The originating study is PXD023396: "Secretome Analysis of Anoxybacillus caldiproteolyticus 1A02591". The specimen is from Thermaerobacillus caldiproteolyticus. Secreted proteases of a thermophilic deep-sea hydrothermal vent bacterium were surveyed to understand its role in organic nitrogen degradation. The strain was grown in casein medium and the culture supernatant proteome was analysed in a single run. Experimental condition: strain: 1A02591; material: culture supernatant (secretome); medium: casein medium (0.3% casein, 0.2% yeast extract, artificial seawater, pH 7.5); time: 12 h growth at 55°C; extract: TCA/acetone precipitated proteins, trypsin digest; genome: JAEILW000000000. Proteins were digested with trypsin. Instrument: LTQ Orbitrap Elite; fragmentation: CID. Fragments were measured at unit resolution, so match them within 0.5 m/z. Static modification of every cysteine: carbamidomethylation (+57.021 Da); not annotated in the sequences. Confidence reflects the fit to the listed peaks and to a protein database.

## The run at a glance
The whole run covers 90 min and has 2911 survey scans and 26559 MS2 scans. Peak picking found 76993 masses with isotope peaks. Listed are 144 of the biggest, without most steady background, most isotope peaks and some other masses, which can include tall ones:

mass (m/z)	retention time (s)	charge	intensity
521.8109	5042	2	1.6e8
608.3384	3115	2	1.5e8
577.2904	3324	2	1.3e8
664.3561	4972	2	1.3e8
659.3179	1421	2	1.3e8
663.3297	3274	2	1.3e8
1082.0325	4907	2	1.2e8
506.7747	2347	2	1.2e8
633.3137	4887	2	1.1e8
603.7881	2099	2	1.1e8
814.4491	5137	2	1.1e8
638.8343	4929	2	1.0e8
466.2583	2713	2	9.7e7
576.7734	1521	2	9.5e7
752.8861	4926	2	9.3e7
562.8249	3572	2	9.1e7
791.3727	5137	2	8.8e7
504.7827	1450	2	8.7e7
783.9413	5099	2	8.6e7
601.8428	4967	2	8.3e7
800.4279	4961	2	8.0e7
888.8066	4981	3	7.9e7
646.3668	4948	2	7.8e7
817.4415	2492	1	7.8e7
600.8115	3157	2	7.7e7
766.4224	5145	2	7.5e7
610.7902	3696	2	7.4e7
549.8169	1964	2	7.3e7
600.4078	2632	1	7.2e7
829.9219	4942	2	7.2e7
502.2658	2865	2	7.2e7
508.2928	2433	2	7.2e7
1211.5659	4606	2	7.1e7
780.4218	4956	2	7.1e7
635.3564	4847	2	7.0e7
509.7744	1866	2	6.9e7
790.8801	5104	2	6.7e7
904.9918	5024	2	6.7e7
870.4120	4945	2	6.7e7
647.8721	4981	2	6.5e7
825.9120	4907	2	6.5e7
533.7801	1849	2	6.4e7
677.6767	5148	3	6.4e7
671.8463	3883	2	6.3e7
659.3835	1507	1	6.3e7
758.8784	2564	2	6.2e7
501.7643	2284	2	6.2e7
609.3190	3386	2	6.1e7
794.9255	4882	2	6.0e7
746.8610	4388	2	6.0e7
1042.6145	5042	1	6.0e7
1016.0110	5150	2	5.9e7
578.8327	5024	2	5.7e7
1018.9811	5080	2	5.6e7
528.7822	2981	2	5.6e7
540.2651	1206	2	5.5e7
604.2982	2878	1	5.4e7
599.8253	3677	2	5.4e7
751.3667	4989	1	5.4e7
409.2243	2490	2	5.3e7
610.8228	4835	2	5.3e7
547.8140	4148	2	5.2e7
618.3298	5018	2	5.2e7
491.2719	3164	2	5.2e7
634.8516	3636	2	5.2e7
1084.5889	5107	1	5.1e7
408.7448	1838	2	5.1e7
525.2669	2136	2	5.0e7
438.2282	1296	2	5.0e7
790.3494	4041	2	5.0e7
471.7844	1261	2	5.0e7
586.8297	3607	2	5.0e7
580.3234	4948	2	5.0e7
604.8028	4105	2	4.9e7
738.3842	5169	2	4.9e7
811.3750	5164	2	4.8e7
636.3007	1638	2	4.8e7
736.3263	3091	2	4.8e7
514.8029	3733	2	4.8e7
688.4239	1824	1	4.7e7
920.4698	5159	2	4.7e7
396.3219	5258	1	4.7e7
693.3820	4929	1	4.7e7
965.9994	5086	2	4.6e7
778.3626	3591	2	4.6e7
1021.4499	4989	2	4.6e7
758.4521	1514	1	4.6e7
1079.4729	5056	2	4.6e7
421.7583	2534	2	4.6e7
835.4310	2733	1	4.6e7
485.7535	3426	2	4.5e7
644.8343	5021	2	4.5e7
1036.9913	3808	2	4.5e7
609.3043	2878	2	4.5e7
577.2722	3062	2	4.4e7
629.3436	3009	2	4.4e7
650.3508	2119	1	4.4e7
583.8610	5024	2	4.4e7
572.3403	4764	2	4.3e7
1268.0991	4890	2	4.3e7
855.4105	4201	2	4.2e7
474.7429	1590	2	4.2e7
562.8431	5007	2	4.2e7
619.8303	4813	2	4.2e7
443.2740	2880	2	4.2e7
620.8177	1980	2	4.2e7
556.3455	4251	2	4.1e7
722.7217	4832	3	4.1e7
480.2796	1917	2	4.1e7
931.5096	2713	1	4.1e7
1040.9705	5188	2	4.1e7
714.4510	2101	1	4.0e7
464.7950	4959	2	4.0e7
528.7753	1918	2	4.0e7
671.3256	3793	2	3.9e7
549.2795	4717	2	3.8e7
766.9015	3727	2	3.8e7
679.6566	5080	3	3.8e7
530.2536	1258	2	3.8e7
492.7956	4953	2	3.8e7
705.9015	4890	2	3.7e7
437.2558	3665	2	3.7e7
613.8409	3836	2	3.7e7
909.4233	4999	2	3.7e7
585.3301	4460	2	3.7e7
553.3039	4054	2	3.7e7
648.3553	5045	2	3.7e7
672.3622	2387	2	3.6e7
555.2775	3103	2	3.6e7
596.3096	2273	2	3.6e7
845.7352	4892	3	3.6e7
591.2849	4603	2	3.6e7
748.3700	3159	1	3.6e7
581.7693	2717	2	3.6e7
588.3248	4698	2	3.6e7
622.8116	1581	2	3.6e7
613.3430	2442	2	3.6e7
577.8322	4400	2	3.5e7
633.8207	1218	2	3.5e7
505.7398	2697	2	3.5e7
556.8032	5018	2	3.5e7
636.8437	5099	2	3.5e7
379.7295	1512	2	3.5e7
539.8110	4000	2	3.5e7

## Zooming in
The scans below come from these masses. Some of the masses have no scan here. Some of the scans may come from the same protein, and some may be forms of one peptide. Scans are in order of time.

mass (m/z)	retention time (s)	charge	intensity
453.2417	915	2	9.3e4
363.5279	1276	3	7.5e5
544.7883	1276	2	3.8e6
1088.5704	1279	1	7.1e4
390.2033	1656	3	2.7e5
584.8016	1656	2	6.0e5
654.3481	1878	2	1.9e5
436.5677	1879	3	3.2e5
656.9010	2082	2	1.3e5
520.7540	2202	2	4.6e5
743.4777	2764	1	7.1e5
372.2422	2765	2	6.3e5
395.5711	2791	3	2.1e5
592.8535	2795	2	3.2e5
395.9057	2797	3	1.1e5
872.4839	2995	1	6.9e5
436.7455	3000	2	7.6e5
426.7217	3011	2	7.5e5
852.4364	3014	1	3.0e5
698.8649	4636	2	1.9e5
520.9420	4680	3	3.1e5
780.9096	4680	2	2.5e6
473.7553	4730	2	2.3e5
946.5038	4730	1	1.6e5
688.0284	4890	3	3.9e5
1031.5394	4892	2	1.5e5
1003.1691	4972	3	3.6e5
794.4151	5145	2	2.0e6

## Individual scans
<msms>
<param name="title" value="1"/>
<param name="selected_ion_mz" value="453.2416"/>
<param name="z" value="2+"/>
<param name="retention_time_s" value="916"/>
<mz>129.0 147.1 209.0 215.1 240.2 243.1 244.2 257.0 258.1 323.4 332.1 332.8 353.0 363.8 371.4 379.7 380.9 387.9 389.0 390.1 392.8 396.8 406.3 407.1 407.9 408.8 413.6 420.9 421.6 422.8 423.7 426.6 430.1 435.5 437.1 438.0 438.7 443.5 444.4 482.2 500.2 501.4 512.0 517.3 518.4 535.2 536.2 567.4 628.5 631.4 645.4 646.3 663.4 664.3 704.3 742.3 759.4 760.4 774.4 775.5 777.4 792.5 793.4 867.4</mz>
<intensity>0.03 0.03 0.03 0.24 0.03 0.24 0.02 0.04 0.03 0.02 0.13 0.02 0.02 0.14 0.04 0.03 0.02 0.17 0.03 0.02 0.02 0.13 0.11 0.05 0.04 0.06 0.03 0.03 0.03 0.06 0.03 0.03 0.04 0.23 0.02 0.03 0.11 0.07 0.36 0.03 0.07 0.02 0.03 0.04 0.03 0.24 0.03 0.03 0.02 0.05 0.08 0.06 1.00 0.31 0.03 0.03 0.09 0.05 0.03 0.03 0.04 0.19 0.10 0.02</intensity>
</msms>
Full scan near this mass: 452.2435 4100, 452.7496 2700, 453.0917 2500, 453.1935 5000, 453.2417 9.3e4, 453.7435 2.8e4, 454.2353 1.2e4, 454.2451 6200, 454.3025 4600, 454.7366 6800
Peaks accounted for: 663.4 -> y(5) | 444.4 -> p-H2O++ | 664.3 -> y(5) iso1 | 243.1 -> b(2) | 535.2 -> y(4) | 215.1 -> a(2) | 792.5 -> y(6) | 387.9 -> y(6)-H2O++ | 332.1 -> y(5)++ | 396.8 -> y(6)++ | 406.3 -> y(3) | 793.4 -> y(6) iso1 | 759.4 -> b(6) | 645.4 -> y(5)-H2O | 500.2 -> b(4) | 760.4 -> b(6) iso1 | 631.4 -> b(5) | 371.4 -> b(3) | 517.3 -> y(4)-H2O | 774.4 -> y(6)-H2O | 536.2 -> y(4) iso1 | 742.3 -> b(6)-NH3 | 147.1 -> y(1) | 482.2 -> b(4)-H2O | 501.4 -> b(4) iso1
Putative IDs:
  IEKEMQK | fairly confident
Protein: Threonine--tRNA ligase (thrS, A0A7V9Z478, Thermaerobacillus caldiproteolyticus)

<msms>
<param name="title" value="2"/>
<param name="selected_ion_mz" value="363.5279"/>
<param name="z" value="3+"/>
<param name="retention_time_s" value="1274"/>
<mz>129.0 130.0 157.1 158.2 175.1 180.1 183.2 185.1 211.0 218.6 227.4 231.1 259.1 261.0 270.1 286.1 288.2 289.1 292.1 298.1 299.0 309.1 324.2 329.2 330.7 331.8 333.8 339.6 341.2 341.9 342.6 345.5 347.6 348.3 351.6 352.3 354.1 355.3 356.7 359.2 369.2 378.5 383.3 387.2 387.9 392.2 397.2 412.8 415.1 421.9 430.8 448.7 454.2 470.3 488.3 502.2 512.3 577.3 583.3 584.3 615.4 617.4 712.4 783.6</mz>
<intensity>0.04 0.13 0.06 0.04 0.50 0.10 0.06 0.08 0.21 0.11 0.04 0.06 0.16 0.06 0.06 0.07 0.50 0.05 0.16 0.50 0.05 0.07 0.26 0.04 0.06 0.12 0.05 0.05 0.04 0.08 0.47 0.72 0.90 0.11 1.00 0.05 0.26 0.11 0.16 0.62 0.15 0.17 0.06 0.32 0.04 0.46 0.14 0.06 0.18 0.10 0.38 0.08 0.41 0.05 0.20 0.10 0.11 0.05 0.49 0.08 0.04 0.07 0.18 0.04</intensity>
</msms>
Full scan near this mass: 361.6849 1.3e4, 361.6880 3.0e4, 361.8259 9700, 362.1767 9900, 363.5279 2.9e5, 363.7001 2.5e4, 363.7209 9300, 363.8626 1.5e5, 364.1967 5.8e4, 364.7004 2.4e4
Peaks accounted for: 359.2 -> y(3) | 288.2 -> y(2) | 175.1 -> y(1) | 298.1 -> b(3)-H2O | 392.2 -> b(7)-H2O++ | 430.8 -> y(7)++ | 387.2 -> y(6)++ | 211.0 -> b(2)-H2O | 488.3 -> y(4) | 712.4 -> b(6)-H2O | 356.7 -> b(6)-H2O++ | 292.1 -> b(5)-H2O++ | 180.1 -> y(3)++ | 421.9 -> y(7)-H2O++ | 617.4 -> y(5) | 309.1 -> y(5)++ | 270.1 -> y(2)-H2O | 157.1 -> y(1)-H2O | 341.2 -> y(3)-H2O
Putative IDs:
  EVSREEAIR | confident
Protein: Threonine--tRNA ligase (thrS, A0A7V9Z478, Thermaerobacillus caldiproteolyticus)

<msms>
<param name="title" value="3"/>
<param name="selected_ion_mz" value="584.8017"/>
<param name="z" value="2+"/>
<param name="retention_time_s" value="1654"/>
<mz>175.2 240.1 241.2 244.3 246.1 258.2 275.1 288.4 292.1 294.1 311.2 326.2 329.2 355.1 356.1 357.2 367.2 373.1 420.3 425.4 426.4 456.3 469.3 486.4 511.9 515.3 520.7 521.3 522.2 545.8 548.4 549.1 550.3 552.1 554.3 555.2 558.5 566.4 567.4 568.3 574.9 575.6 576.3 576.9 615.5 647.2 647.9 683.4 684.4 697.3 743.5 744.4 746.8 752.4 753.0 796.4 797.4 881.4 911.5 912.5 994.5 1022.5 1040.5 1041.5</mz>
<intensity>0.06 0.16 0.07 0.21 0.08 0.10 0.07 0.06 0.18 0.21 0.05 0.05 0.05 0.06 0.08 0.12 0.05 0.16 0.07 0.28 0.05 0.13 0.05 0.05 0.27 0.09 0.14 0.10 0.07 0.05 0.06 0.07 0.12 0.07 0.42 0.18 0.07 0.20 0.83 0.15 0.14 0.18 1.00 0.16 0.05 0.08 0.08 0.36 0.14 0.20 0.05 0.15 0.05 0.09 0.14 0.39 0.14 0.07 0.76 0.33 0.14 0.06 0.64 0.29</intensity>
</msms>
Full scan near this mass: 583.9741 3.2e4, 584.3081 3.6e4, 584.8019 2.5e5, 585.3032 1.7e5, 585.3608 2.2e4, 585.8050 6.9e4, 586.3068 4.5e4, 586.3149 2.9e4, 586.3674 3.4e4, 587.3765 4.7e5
Peaks accounted for: 911.5 -> y(7) | 1040.5 -> y(8) | 554.3 -> y(4) | 796.4 -> y(6) | 683.4 -> y(5) | 912.5 -> y(7) iso1 | 1041.5 -> y(8) iso1 | 425.4 -> y(3) | 511.9 -> y(8)-H2O++ | 555.2 -> y(4) iso1 | 373.1 -> b(3) | 240.1 -> b(2)-H2O | 744.4 -> b(6) | 684.4 -> y(5) iso1 | 994.5 -> b(8) | 520.7 -> y(8)++ | 797.4 -> y(6) iso1 | 456.3 -> y(7)++ | 258.2 -> b(2) | 356.1 -> b(3)-NH3 | 881.4 -> b(7) | 175.2 -> y(1) | 355.1 -> b(3)-H2O | 288.4 -> y(2) | 1022.5 -> y(8)-H2O | 469.3 -> b(4)-NH3 | 486.4 -> b(4) | 426.4 -> y(3) iso1
Putative IDs:
  KEDLEEHLR | confident
Protein: Threonine--tRNA ligase (thrS, A0A7V9Z478, Thermaerobacillus caldiproteolyticus)

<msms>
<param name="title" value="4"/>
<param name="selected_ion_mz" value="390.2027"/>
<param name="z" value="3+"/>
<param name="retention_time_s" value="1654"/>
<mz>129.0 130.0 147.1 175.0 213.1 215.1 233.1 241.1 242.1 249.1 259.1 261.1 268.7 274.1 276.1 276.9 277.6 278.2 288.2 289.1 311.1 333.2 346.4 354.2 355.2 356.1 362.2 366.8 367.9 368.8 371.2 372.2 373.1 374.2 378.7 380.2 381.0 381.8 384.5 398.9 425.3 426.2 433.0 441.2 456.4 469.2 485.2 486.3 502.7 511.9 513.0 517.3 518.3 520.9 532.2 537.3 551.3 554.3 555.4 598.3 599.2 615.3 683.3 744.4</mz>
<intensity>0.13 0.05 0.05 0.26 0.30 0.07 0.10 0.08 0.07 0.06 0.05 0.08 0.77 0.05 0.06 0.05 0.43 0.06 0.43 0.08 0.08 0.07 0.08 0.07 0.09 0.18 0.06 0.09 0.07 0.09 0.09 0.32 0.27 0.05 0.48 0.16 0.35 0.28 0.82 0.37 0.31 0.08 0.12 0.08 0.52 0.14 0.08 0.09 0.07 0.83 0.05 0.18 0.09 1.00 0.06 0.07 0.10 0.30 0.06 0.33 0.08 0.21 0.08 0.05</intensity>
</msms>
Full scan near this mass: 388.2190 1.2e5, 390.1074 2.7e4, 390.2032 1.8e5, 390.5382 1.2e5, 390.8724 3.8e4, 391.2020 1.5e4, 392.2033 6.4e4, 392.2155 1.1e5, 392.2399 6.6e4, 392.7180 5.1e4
The same neutral mass as scan 3, at another charge and at about the same time. Recurring here: scan 3's b(6), y(1), y(2), y(3), y(4), y(5), y(7)++ and y(8)++.
Peaks accounted for: 520.9 -> y(8)++ | 384.5 -> p-H2O+++ | 456.4 -> y(7)++ | 288.2 -> y(2) | 277.6 -> y(4)++ | 398.9 -> y(6)++ | 425.3 -> y(3) | 213.1 -> y(3)++ | 554.3 -> y(4) | 175.0 -> y(1) | 615.3 -> b(5) | 356.1 -> b(3)-NH3 | 486.3 -> b(4) | 355.2 -> b(3)-H2O | 683.3 -> y(5) | 241.1 -> b(2)-NH3 | 426.2 -> y(3) iso1 | 441.2 -> b(7)++ | 555.4 -> y(4) iso1 | 744.4 -> b(6)
Putative IDs:
  KEDLEEHLR | confident
Protein: Threonine--tRNA ligase (thrS, A0A7V9Z478, Thermaerobacillus caldiproteolyticus)

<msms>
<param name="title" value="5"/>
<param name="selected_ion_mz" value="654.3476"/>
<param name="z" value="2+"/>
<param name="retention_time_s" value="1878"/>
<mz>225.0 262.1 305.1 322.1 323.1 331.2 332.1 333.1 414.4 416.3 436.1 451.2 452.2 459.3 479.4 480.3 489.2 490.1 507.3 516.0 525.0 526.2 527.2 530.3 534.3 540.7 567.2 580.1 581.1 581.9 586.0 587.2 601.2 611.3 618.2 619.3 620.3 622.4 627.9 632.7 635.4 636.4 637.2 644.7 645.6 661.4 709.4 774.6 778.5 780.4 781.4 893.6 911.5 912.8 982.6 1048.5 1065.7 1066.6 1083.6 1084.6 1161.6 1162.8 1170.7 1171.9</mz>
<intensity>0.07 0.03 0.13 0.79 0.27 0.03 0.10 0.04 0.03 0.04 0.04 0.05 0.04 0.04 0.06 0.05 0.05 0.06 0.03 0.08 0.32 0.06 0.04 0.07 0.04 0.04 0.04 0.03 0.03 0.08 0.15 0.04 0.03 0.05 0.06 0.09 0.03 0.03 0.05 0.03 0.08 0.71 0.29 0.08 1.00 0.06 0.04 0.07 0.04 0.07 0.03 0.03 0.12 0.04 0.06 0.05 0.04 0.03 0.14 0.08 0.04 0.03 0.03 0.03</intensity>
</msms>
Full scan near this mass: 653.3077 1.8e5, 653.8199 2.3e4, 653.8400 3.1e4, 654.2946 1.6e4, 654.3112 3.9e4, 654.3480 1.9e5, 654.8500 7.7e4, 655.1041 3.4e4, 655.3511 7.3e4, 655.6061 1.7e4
Peaks accounted for: 645.6 -> p-H2O++ | 525.0 -> b(10)++ | 586.0 -> y(11)++ | 1083.6 -> y(10) | 911.5 -> y(8) | 619.3 -> a(6) | 516.0 -> b(10)-H2O++ | 1084.6 -> y(10) iso1 | 530.3 -> y(5) | 661.4 -> y(6) | 982.6 -> y(9) | 1048.5 -> b(10) | 1065.7 -> y(10)-H2O | 1161.6 -> b(11) | 534.3 -> b(5) | 778.5 -> b(7) | 459.3 -> y(4) | 1170.7 -> y(11) | 1162.8 -> b(11) iso1 | 331.2 -> y(3)
Putative IDs:
  HSTAHLMAQAIK | confident
Protein: Threonine--tRNA ligase (thrS, A0A7V9Z478, Thermaerobacillus caldiproteolyticus)

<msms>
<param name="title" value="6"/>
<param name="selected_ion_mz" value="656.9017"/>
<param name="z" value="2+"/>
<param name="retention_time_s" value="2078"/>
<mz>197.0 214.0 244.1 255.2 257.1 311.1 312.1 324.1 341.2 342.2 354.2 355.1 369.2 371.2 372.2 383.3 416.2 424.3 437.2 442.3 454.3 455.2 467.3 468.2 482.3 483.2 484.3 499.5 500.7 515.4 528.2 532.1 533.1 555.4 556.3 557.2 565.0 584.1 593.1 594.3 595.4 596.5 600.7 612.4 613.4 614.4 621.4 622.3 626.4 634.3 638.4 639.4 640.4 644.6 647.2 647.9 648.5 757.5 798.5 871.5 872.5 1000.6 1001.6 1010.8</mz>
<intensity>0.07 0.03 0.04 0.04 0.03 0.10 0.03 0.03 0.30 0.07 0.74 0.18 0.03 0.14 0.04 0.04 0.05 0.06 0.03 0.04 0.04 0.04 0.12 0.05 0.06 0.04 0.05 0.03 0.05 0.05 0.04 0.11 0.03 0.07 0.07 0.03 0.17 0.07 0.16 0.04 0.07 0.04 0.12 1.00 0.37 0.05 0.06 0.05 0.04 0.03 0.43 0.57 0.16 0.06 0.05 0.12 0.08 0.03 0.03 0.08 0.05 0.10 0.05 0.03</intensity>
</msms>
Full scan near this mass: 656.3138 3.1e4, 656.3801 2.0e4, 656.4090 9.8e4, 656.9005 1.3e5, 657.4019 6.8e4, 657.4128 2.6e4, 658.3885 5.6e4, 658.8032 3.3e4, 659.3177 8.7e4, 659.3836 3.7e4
Peaks accounted for: 565.0 -> y(9)++ | 647.9 -> p-H2O++ | 600.7 -> y(10)++ | 1000.6 -> y(8) | 871.5 -> y(7) | 424.3 -> b(4)-H2O | 872.5 -> y(7) iso1 | 1001.6 -> y(8) iso1 | 515.4 -> y(4) | 442.3 -> b(4) | 626.4 -> y(5)-H2O | 798.5 -> b(7) | 757.5 -> y(6)
Putative IDs:
  IAKENLEIVRK | fairly confident
Protein: Threonine--tRNA ligase (thrS, A0A7V9Z478, Thermaerobacillus caldiproteolyticus)

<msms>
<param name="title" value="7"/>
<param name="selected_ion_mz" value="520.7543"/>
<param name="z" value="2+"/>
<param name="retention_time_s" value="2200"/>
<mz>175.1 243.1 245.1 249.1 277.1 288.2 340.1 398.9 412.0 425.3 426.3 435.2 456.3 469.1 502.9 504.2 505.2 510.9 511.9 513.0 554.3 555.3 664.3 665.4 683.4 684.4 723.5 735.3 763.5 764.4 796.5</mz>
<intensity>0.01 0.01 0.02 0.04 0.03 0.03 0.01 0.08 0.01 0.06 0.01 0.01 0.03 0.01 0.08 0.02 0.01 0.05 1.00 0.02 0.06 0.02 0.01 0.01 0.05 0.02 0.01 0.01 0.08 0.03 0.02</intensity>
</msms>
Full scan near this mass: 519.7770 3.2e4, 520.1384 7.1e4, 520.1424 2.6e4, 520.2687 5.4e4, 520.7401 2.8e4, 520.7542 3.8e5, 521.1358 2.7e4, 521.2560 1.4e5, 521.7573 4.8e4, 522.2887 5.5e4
Compared with scan 4, the neutral mass is about 128.09 Da lighter. The peaks in common include that scan's y(2), y(3), y(4), y(5), y(6)++ and y(7)++.
Peaks accounted for: 511.9 -> p-H2O++ | 398.9 -> y(6)++ | 554.3 -> y(4) | 425.3 -> y(3) | 683.4 -> y(5) | 288.2 -> y(2) | 456.3 -> y(7)++ | 555.3 -> y(4) iso1 | 796.5 -> y(6) | 684.4 -> y(5) iso1 | 735.3 -> b(6)-H2O | 426.3 -> y(3) iso1
Putative IDs:
  EDLEEHLR | confident
Protein: Threonine--tRNA ligase (thrS, A0A7V9Z478, Thermaerobacillus caldiproteolyticus)

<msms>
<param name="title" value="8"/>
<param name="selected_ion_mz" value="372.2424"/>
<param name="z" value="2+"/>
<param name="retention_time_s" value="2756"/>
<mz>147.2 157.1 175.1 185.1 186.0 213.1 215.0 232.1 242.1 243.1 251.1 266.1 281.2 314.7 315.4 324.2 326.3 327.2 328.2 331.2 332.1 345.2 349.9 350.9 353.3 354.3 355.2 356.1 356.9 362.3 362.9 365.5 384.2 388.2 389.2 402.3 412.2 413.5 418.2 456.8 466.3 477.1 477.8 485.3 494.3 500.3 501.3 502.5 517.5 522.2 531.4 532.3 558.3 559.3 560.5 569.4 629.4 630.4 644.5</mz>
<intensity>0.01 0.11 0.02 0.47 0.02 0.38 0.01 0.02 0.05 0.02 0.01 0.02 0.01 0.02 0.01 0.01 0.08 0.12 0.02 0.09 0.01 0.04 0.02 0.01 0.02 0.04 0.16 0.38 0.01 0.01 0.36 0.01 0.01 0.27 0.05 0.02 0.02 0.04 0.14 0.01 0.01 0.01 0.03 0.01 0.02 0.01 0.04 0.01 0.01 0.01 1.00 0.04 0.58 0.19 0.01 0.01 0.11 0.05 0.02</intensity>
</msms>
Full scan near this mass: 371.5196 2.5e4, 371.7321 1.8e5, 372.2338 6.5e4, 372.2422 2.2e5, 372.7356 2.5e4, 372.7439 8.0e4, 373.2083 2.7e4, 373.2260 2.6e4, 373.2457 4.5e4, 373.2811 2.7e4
Peaks accounted for: 185.1 -> b(2) | 362.9 -> p-H2O++ | 559.3 -> y(5) | 355.2 -> b(4) | 327.2 -> a(4) | 157.1 -> a(2) or y(1)-H2O | 389.2 -> y(3) | 242.1 -> b(3) | 560.5 -> y(5) iso1
Putative IDs:
  LAGITIR | confident
Protein: DUF2515 domain-containing protein (HNR31_002199, A0A7W0C0B2, Thermaerobacillus caldiproteolyticus)

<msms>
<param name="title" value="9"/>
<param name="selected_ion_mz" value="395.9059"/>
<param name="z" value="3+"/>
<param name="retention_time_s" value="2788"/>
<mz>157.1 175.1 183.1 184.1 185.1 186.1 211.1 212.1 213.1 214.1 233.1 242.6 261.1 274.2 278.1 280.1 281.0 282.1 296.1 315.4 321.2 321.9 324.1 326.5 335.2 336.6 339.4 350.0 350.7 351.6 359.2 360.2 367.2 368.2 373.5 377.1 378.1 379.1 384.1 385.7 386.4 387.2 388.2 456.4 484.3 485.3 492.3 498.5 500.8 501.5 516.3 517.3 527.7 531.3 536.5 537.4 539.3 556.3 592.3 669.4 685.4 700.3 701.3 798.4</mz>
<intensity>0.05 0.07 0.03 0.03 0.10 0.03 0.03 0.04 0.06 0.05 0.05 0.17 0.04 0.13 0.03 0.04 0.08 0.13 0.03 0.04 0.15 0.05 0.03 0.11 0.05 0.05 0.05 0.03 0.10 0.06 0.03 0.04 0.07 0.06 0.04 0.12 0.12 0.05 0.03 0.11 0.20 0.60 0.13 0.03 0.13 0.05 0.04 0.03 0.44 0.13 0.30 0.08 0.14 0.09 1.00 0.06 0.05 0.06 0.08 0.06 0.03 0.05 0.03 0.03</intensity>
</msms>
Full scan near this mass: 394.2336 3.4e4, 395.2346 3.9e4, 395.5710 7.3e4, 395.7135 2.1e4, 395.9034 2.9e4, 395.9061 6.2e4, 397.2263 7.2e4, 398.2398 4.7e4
Peaks accounted for: 536.5 -> y(9)++ | 387.2 -> y(3) | 500.8 -> y(8)++ | 516.3 -> y(4) | 527.7 -> y(9)-NH3++ or y(9)-H2O++ | 274.2 -> y(2) | 388.2 -> y(3) iso1 | 185.1 -> b(2) | 517.3 -> y(4) iso1 | 175.1 -> y(1) | 669.4 -> b(6) | 556.3 -> b(5) | 335.2 -> b(6)++ | 315.4 -> y(5)++ | 798.4 -> b(7)
Putative IDs:
  IAKENLEIVR picked at isotope +1 | confident
Protein: Threonine--tRNA ligase (thrS, A0A7V9Z478, Thermaerobacillus caldiproteolyticus)

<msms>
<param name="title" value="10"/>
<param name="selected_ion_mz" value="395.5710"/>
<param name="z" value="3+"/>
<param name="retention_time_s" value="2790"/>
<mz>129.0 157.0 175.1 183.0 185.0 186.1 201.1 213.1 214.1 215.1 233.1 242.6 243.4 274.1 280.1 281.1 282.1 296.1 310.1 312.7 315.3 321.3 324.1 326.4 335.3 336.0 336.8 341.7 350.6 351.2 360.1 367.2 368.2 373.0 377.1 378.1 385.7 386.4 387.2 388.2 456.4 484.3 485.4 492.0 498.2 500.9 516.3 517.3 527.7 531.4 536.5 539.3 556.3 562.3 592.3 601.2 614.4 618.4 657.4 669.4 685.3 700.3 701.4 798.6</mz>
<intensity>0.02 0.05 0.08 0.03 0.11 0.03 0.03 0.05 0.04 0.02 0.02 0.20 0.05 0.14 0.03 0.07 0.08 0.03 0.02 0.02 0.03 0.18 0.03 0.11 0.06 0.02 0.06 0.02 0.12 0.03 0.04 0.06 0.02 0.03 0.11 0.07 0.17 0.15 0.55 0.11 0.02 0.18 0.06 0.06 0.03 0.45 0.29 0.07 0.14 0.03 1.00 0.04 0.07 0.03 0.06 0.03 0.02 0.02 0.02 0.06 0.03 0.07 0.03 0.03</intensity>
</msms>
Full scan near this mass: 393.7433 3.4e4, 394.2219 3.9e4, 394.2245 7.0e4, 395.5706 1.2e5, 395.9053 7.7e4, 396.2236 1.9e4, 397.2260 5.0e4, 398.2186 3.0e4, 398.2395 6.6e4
Against scan 6, this peptide measures about 128.10 Da lighter. Moved by the same mass, divided by the ion's charge: scan 6's y(4) to 387.2 (y(3) here), y(9)++ to 500.9 (y(8)++ here), y(10)++ to 536.5 (y(9)++ here).
Peaks accounted for: 536.5 -> y(9)++ | 387.2 -> y(3) | 500.9 -> y(8)++ | 516.3 -> y(4) | 274.1 -> y(2) | 326.4 -> b(6)-H2O++ | 388.2 -> y(3) iso1 | 185.0 -> b(2) | 175.1 -> y(1) | 556.3 -> b(5) | 517.3 -> y(4) iso1 | 669.4 -> b(6) | 296.1 -> b(3)-NH3 | 315.3 -> y(5)++ | 498.2 -> y(4)-H2O
Putative IDs:
  IAKENLEIVR | confident
Protein: Threonine--tRNA ligase (thrS, A0A7V9Z478, Thermaerobacillus caldiproteolyticus)

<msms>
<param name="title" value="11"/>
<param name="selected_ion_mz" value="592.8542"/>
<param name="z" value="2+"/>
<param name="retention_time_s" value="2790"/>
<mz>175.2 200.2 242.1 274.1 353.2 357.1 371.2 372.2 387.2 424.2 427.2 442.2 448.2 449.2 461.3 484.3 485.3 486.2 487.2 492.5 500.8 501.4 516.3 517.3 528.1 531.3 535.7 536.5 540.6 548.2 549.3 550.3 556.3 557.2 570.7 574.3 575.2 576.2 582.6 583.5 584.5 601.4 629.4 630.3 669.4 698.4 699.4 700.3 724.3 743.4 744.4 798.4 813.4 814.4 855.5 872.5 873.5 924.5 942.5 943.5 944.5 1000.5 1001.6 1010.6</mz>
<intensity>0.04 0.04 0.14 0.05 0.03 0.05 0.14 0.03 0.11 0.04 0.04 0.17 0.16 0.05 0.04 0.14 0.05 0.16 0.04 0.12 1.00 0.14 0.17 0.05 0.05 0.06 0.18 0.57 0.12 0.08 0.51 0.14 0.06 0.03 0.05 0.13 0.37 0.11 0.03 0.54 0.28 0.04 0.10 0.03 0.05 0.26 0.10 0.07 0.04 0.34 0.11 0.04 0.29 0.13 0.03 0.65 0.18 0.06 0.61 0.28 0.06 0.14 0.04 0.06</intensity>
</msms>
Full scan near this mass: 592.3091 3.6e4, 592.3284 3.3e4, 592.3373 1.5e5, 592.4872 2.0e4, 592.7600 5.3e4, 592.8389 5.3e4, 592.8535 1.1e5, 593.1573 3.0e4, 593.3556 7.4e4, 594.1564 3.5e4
Same neutral mass as scan 10, at another charge and at about the same time. The peaks in common include scan 10's b(5), b(6), y(1), y(2), y(3), y(4), y(8)++ and y(9)++.
Peaks accounted for: 500.8 -> y(8)++ | 872.5 -> y(7) | 536.5 -> y(9)++ | 583.5 -> p-H2O++ | 743.4 -> y(6) | 873.5 -> y(7) iso1 | 442.2 -> b(4) | 516.3 -> y(4) | 1000.5 -> y(8) | 744.4 -> y(6) iso1 | 387.2 -> y(3) | 629.4 -> y(5) | 556.3 -> b(5) | 1010.6 -> b(9) | 669.4 -> b(6) | 274.1 -> y(2) | 517.3 -> y(4) iso1 | 175.2 -> y(1) | 798.4 -> b(7) | 424.2 -> b(4)-H2O | 1001.6 -> y(8) iso1 | 630.3 -> y(5) iso1
Putative IDs:
  IAKENLEIVR | confident
Protein: Threonine--tRNA ligase (thrS, A0A7V9Z478, Thermaerobacillus caldiproteolyticus)

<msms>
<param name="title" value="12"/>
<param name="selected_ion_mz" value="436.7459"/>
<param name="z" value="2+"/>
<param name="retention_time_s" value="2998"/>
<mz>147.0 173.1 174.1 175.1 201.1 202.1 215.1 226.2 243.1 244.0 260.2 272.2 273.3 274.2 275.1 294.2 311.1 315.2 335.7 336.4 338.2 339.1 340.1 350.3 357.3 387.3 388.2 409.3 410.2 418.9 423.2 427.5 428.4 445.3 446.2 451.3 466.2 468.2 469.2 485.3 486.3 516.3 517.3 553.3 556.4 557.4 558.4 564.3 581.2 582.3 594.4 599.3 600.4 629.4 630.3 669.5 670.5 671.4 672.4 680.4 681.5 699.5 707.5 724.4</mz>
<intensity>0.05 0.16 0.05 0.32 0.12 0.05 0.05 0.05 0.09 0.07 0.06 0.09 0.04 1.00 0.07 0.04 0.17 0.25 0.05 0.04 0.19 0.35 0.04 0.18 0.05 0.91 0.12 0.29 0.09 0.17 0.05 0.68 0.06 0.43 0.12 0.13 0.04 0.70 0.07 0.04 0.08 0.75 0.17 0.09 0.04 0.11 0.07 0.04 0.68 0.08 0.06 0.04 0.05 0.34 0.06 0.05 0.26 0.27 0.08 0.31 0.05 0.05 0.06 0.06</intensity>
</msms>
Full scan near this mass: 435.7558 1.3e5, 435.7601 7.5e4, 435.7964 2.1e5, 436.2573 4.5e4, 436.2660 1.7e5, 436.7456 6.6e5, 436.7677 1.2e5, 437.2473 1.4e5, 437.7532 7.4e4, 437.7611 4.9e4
Relative to scan 10, this peptide measures about 312.21 Da lighter. Recurring here: that scan's y(1), y(2), y(3), y(4) and y(5)++. Moved by the same mass: that scan's b(6) to 357.3 (b(3) here).
Peaks accounted for: 274.2 -> y(2) | 387.3 -> y(3) | 516.3 -> y(4) | 468.2 -> b(4)-H2O | 581.2 -> b(5)-H2O | 427.5 -> p-H2O++ | 339.1 -> b(3)-H2O | 629.4 -> y(5) | 175.1 -> y(1) | 680.4 -> b(6)-H2O | 315.2 -> y(5)++ | 517.3 -> y(4) iso1 | 388.2 -> y(3) iso1 | 486.3 -> b(4) | 630.3 -> y(5) iso1 | 681.5 -> b(6)-H2O iso1 | 357.3 -> b(3) | 599.3 -> b(5)
Putative IDs:
  ENLEIVR | confident
Protein: Threonine--tRNA ligase (thrS, A0A7V9Z478, Thermaerobacillus caldiproteolyticus)

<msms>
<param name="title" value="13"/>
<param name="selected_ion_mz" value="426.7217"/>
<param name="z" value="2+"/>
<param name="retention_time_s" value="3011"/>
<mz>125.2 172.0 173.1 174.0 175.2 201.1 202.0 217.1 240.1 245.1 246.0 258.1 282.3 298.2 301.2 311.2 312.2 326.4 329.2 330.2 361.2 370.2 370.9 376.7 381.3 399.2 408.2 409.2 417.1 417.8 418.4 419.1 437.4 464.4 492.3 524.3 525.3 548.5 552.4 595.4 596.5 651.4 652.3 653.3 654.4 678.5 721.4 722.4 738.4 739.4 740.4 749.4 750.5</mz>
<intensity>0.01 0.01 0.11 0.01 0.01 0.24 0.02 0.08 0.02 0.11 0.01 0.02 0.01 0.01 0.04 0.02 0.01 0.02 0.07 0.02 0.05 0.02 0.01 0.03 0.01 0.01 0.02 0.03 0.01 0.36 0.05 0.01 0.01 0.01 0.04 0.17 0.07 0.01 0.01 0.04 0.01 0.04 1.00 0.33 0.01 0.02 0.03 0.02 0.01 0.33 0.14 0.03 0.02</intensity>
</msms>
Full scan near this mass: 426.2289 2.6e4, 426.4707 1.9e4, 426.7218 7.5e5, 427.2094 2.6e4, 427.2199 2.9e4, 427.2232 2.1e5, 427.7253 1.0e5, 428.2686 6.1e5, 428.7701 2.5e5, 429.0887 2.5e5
Peaks accounted for: 652.3 -> y(5) | 417.8 -> p-H2O++ | 739.4 -> y(6) | 653.3 -> y(5) iso1 | 201.1 -> b(2) | 524.3 -> y(3) | 740.4 -> y(6) iso1 | 173.1 -> a(2) | 525.3 -> y(3) iso1 | 329.2 -> b(4) | 361.2 -> y(2) | 595.4 -> y(4) | 301.2 -> a(4) | 492.3 -> b(5) | 721.4 -> y(6)-H2O | 258.1 -> b(3) | 370.2 -> y(6)++ | 240.1 -> b(3)-H2O | 596.5 -> y(4) iso1
Putative IDs:
  ISGAYWR | confident
Protein: Threonine--tRNA ligase (thrS, A0A7V9Z478, Thermaerobacillus caldiproteolyticus)

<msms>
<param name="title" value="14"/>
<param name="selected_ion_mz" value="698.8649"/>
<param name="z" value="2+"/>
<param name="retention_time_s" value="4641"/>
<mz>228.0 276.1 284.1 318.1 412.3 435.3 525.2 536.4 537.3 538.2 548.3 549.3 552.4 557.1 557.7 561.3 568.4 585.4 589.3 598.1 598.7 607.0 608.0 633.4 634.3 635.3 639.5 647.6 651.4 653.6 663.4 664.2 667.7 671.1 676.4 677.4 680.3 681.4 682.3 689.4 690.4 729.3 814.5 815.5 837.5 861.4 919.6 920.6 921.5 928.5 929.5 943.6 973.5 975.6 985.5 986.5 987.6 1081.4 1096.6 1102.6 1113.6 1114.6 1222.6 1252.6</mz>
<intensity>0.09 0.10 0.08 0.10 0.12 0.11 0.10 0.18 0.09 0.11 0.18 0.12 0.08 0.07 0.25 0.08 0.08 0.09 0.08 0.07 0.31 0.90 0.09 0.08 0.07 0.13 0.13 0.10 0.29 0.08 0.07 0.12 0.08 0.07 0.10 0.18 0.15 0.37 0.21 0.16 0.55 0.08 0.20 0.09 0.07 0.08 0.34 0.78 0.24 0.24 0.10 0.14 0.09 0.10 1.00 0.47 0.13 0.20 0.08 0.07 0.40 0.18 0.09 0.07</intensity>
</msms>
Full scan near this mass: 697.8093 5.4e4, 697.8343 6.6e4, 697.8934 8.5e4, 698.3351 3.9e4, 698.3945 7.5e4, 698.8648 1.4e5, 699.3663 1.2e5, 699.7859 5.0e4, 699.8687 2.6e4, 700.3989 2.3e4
Peaks accounted for: 985.5 -> y(8) | 607.0 -> y(10)++ | 986.5 -> y(8) iso1 | 1113.6 -> y(9) | 651.4 -> y(5) | 928.5 -> y(7) | 814.5 -> y(6) | 536.4 -> y(4) | 1114.6 -> y(9) iso1 | 412.3 -> b(4) | 435.3 -> y(3) | 929.5 -> y(7) iso1 | 815.5 -> y(6) iso1 | 1222.6 -> b(11) | 537.3 -> y(4) iso1 | 633.4 -> y(5)-H2O or y(11)-H2O++ | 284.1 -> b(3) | 1096.6 -> y(9)-NH3 | 729.3 -> b(7)-NH3 | 861.4 -> b(8)
Putative IDs:
  IAVQGNYDTFIR | confident
Protein: ABC-2 type transport system ATP-binding protein (HNR31_002293, A0A7V9Z7R3, Thermaerobacillus caldiproteolyticus)

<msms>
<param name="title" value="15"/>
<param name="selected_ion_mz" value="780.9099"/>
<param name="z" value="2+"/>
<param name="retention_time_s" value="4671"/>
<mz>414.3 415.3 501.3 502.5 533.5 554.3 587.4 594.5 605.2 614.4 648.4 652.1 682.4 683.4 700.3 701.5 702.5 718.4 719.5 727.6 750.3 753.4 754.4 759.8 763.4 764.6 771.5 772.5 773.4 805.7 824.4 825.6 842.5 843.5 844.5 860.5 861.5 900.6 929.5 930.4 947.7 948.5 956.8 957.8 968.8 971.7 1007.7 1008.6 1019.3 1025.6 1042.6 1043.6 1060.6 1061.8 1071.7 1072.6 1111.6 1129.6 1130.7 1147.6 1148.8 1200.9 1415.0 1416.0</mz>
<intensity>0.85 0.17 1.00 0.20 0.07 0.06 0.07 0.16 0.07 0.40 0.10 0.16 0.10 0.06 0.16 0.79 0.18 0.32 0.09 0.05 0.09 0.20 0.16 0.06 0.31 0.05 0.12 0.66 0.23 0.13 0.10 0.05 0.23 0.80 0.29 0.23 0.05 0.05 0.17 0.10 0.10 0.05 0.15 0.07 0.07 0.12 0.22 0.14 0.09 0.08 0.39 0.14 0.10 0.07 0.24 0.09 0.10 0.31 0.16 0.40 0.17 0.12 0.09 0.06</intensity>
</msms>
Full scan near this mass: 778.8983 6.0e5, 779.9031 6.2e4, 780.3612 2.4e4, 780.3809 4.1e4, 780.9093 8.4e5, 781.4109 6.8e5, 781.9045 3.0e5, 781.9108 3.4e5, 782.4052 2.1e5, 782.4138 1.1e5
Peaks accounted for: 501.3 -> y(5) | 414.3 -> y(4) | 843.5 -> y(9) | 701.5 -> y(7) | 772.5 -> y(8) | 1147.6 -> b(12) | 614.4 -> y(6) | 1042.6 -> b(11)-H2O | 718.4 -> b(7) | 1129.6 -> b(12)-H2O | 844.5 -> y(9) iso1 | 1071.7 -> y(11) | 842.5 -> b(9)-H2O | 860.5 -> b(9) | 773.4 -> y(8) iso1 | 502.5 -> y(5) iso1 | 702.5 -> y(7) iso1 | 929.5 -> b(10)-H2O | 415.3 -> y(4) iso1 | 700.3 -> b(7)-H2O | 1130.7 -> b(12)-H2O iso1 | 956.8 -> y(10) | 1043.6 -> b(11)-H2O iso1 | 1060.6 -> b(11) | 930.4 -> b(10)-H2O iso1 | 719.5 -> b(7) iso1 | 1072.6 -> y(11) iso1 | 957.8 -> y(10) iso1 | 587.4 -> b(6)-H2O | 605.2 -> b(6) | 861.5 -> b(9) iso1
Putative IDs:
  GTTTEDIAASISPGLK | confident
Protein: Threonine--tRNA ligase (thrS, A0A7V9Z478, Thermaerobacillus caldiproteolyticus)

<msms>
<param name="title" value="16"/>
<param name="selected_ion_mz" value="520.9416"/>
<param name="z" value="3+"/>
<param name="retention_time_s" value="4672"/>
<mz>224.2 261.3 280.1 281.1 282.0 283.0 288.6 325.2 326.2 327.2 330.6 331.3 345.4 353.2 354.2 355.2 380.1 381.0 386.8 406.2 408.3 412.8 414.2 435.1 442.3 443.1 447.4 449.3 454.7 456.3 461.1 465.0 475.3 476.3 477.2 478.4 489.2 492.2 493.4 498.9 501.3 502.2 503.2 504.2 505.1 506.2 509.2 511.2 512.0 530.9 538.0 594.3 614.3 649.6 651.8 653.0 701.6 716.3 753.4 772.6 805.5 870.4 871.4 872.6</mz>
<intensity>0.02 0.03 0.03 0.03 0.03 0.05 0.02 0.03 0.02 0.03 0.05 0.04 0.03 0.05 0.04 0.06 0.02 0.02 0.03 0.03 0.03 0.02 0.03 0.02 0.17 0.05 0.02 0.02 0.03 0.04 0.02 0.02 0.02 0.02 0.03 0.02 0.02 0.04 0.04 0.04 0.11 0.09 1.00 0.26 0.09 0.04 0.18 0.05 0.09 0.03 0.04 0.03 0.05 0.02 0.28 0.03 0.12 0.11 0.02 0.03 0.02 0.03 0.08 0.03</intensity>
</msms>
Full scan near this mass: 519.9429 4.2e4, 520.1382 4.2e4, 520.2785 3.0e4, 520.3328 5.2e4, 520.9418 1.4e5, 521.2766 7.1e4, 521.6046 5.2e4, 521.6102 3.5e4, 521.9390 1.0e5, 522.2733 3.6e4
The same neutral mass as scan 15, in a different charge state and at about the same time. Shared peaks include scan 15's y(4), y(5), y(6) and y(8).
Peaks accounted for: 651.8 -> y(13)++ or b(14)++ | 701.6 -> y(7) or y(14)++ | 501.3 -> y(5) | 614.3 -> y(6) | 414.2 -> y(4) | 772.6 -> y(8)
Putative IDs:
  GTTTEDIAASISPGLK | fairly confident
Protein: Threonine--tRNA ligase (thrS, A0A7V9Z478, Thermaerobacillus caldiproteolyticus)

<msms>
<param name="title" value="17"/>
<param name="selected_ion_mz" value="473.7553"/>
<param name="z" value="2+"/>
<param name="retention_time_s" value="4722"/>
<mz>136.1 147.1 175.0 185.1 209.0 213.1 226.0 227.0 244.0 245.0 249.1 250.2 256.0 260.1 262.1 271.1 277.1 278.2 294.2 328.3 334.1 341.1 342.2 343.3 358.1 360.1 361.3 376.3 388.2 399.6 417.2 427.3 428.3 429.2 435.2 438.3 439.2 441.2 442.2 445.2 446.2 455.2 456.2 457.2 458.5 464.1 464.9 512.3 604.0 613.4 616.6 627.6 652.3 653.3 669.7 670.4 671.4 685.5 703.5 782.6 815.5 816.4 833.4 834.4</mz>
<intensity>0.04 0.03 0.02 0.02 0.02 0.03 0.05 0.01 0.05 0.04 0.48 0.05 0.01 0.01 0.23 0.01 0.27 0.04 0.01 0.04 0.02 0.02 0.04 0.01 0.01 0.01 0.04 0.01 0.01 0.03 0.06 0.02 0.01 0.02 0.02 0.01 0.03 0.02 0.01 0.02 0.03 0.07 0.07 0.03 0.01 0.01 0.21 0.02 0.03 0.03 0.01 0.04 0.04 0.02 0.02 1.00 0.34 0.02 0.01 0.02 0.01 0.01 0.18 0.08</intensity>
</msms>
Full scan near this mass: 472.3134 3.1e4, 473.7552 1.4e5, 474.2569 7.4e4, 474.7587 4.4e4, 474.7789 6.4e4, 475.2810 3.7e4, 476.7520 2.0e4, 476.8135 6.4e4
Peaks accounted for: 670.4 -> y(6) | 249.1 -> a(2) | 671.4 -> y(6) iso1 | 277.1 -> b(2) | 464.9 -> p-H2O++ | 833.4 -> y(7) | 834.4 -> y(7) iso1 | 136.1 -> imm. Y | 652.3 -> y(6)-H2O | 613.4 -> y(5) | 147.1 -> y(1) | 512.3 -> y(4)
Putative IDs:
  IYGTAFFK | confident
Protein: Threonine--tRNA ligase (thrS, A0A7V9Z478, Thermaerobacillus caldiproteolyticus)

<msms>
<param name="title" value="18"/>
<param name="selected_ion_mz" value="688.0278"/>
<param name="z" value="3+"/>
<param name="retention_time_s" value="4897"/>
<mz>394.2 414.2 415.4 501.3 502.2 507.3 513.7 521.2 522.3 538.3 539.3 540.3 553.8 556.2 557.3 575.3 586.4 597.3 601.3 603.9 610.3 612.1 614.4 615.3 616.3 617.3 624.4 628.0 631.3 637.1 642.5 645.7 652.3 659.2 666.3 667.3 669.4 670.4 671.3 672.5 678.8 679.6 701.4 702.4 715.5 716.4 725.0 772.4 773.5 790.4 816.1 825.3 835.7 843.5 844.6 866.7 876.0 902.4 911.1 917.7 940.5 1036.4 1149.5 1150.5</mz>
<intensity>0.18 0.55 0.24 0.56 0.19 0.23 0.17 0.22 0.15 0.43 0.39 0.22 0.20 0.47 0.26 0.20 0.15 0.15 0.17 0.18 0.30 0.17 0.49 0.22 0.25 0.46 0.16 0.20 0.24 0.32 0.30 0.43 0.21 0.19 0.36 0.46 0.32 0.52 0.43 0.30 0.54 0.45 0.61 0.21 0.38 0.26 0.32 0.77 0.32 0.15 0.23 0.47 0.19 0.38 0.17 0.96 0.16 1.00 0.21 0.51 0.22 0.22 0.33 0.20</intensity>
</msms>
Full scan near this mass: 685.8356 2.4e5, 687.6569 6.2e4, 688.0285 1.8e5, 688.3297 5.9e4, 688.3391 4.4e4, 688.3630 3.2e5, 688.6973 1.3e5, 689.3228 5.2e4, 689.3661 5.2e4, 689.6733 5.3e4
Against scan 15, this peptide measures about 501.26 Da heavier. Recurring here: that scan's y(4), y(5), y(6), y(7), y(8) and y(9).
Peaks accounted for: 902.4 -> b(18)++ | 772.4 -> y(8) | 701.4 -> y(7) | 501.3 -> y(5) | 414.2 -> y(4) | 614.4 -> y(6) | 825.3 -> b(16)++ | 843.5 -> y(9) | 773.5 -> y(8) iso1 | 725.0 -> b(14)++ | 610.3 -> b(11)++ | 642.5 -> y(13)-H2O++ | 816.1 -> b(16)-H2O++ | 615.3 -> y(6) iso1 | 702.4 -> y(7) iso1 | 553.8 -> b(10)++ | 601.3 -> y(12)++ or b(11)-H2O++ | 844.6 -> y(9) iso1 | 597.3 -> y(6)-NH3
Putative IDs:
  EFPKGTTTEDIAASISPGLK | confident
Protein: Threonine--tRNA ligase (thrS, A0A7V9Z478, Thermaerobacillus caldiproteolyticus)

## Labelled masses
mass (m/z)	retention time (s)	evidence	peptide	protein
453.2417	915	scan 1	IEKEMQK	thrS
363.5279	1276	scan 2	EVSREEAIR	thrS
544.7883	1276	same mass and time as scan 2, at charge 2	EVSREEAIR	thrS
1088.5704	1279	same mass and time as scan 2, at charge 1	EVSREEAIR	thrS
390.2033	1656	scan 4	KEDLEEHLR	thrS
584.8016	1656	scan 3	KEDLEEHLR	thrS
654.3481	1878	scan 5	HSTAHLMAQAIK	thrS
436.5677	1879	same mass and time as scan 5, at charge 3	HSTAHLMAQAIK	thrS
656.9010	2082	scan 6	IAKENLEIVRK	thrS
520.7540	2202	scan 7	EDLEEHLR	thrS
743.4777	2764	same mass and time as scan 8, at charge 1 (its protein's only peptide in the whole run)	LAGITIR	DUF2515 domain-containing protein (A0A7W0C0B2) (rests on one peptide)
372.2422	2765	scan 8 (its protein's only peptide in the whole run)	LAGITIR	DUF2515 domain-containing protein (A0A7W0C0B2) (rests on one peptide)
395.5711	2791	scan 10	IAKENLEIVR	thrS
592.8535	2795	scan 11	IAKENLEIVR	thrS
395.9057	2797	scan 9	IAKENLEIVR picked at isotope +1	thrS
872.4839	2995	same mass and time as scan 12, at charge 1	ENLEIVR	thrS
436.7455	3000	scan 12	ENLEIVR	thrS
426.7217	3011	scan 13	ISGAYWR	thrS
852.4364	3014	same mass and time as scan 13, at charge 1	ISGAYWR	thrS
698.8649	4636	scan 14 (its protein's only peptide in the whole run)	IAVQGNYDTFIR	ABC-2 type transport system ATP-binding protein (A0A7V9Z7R3) (rests on one peptide)
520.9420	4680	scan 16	GTTTEDIAASISPGLK	thrS
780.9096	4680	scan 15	GTTTEDIAASISPGLK	thrS
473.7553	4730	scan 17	IYGTAFFK	thrS
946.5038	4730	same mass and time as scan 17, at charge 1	IYGTAFFK	thrS
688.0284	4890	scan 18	EFPKGTTTEDIAASISPGLK	thrS
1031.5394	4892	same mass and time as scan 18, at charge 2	EFPKGTTTEDIAASISPGLK	thrS
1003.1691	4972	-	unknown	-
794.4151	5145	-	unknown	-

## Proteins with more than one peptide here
- Scans 1, 2, 3, 4, 5, 6, 7, 9, 10, 11, 12, 13, 15, 16, 17 and 18: 12 peptides of Threonine--tRNA ligase (thrS, A0A7V9Z478, Thermaerobacillus caldiproteolyticus). These scans cover residues 16-35, 76-87, 123-149, 203-209 and 220-236 of its 643 residues.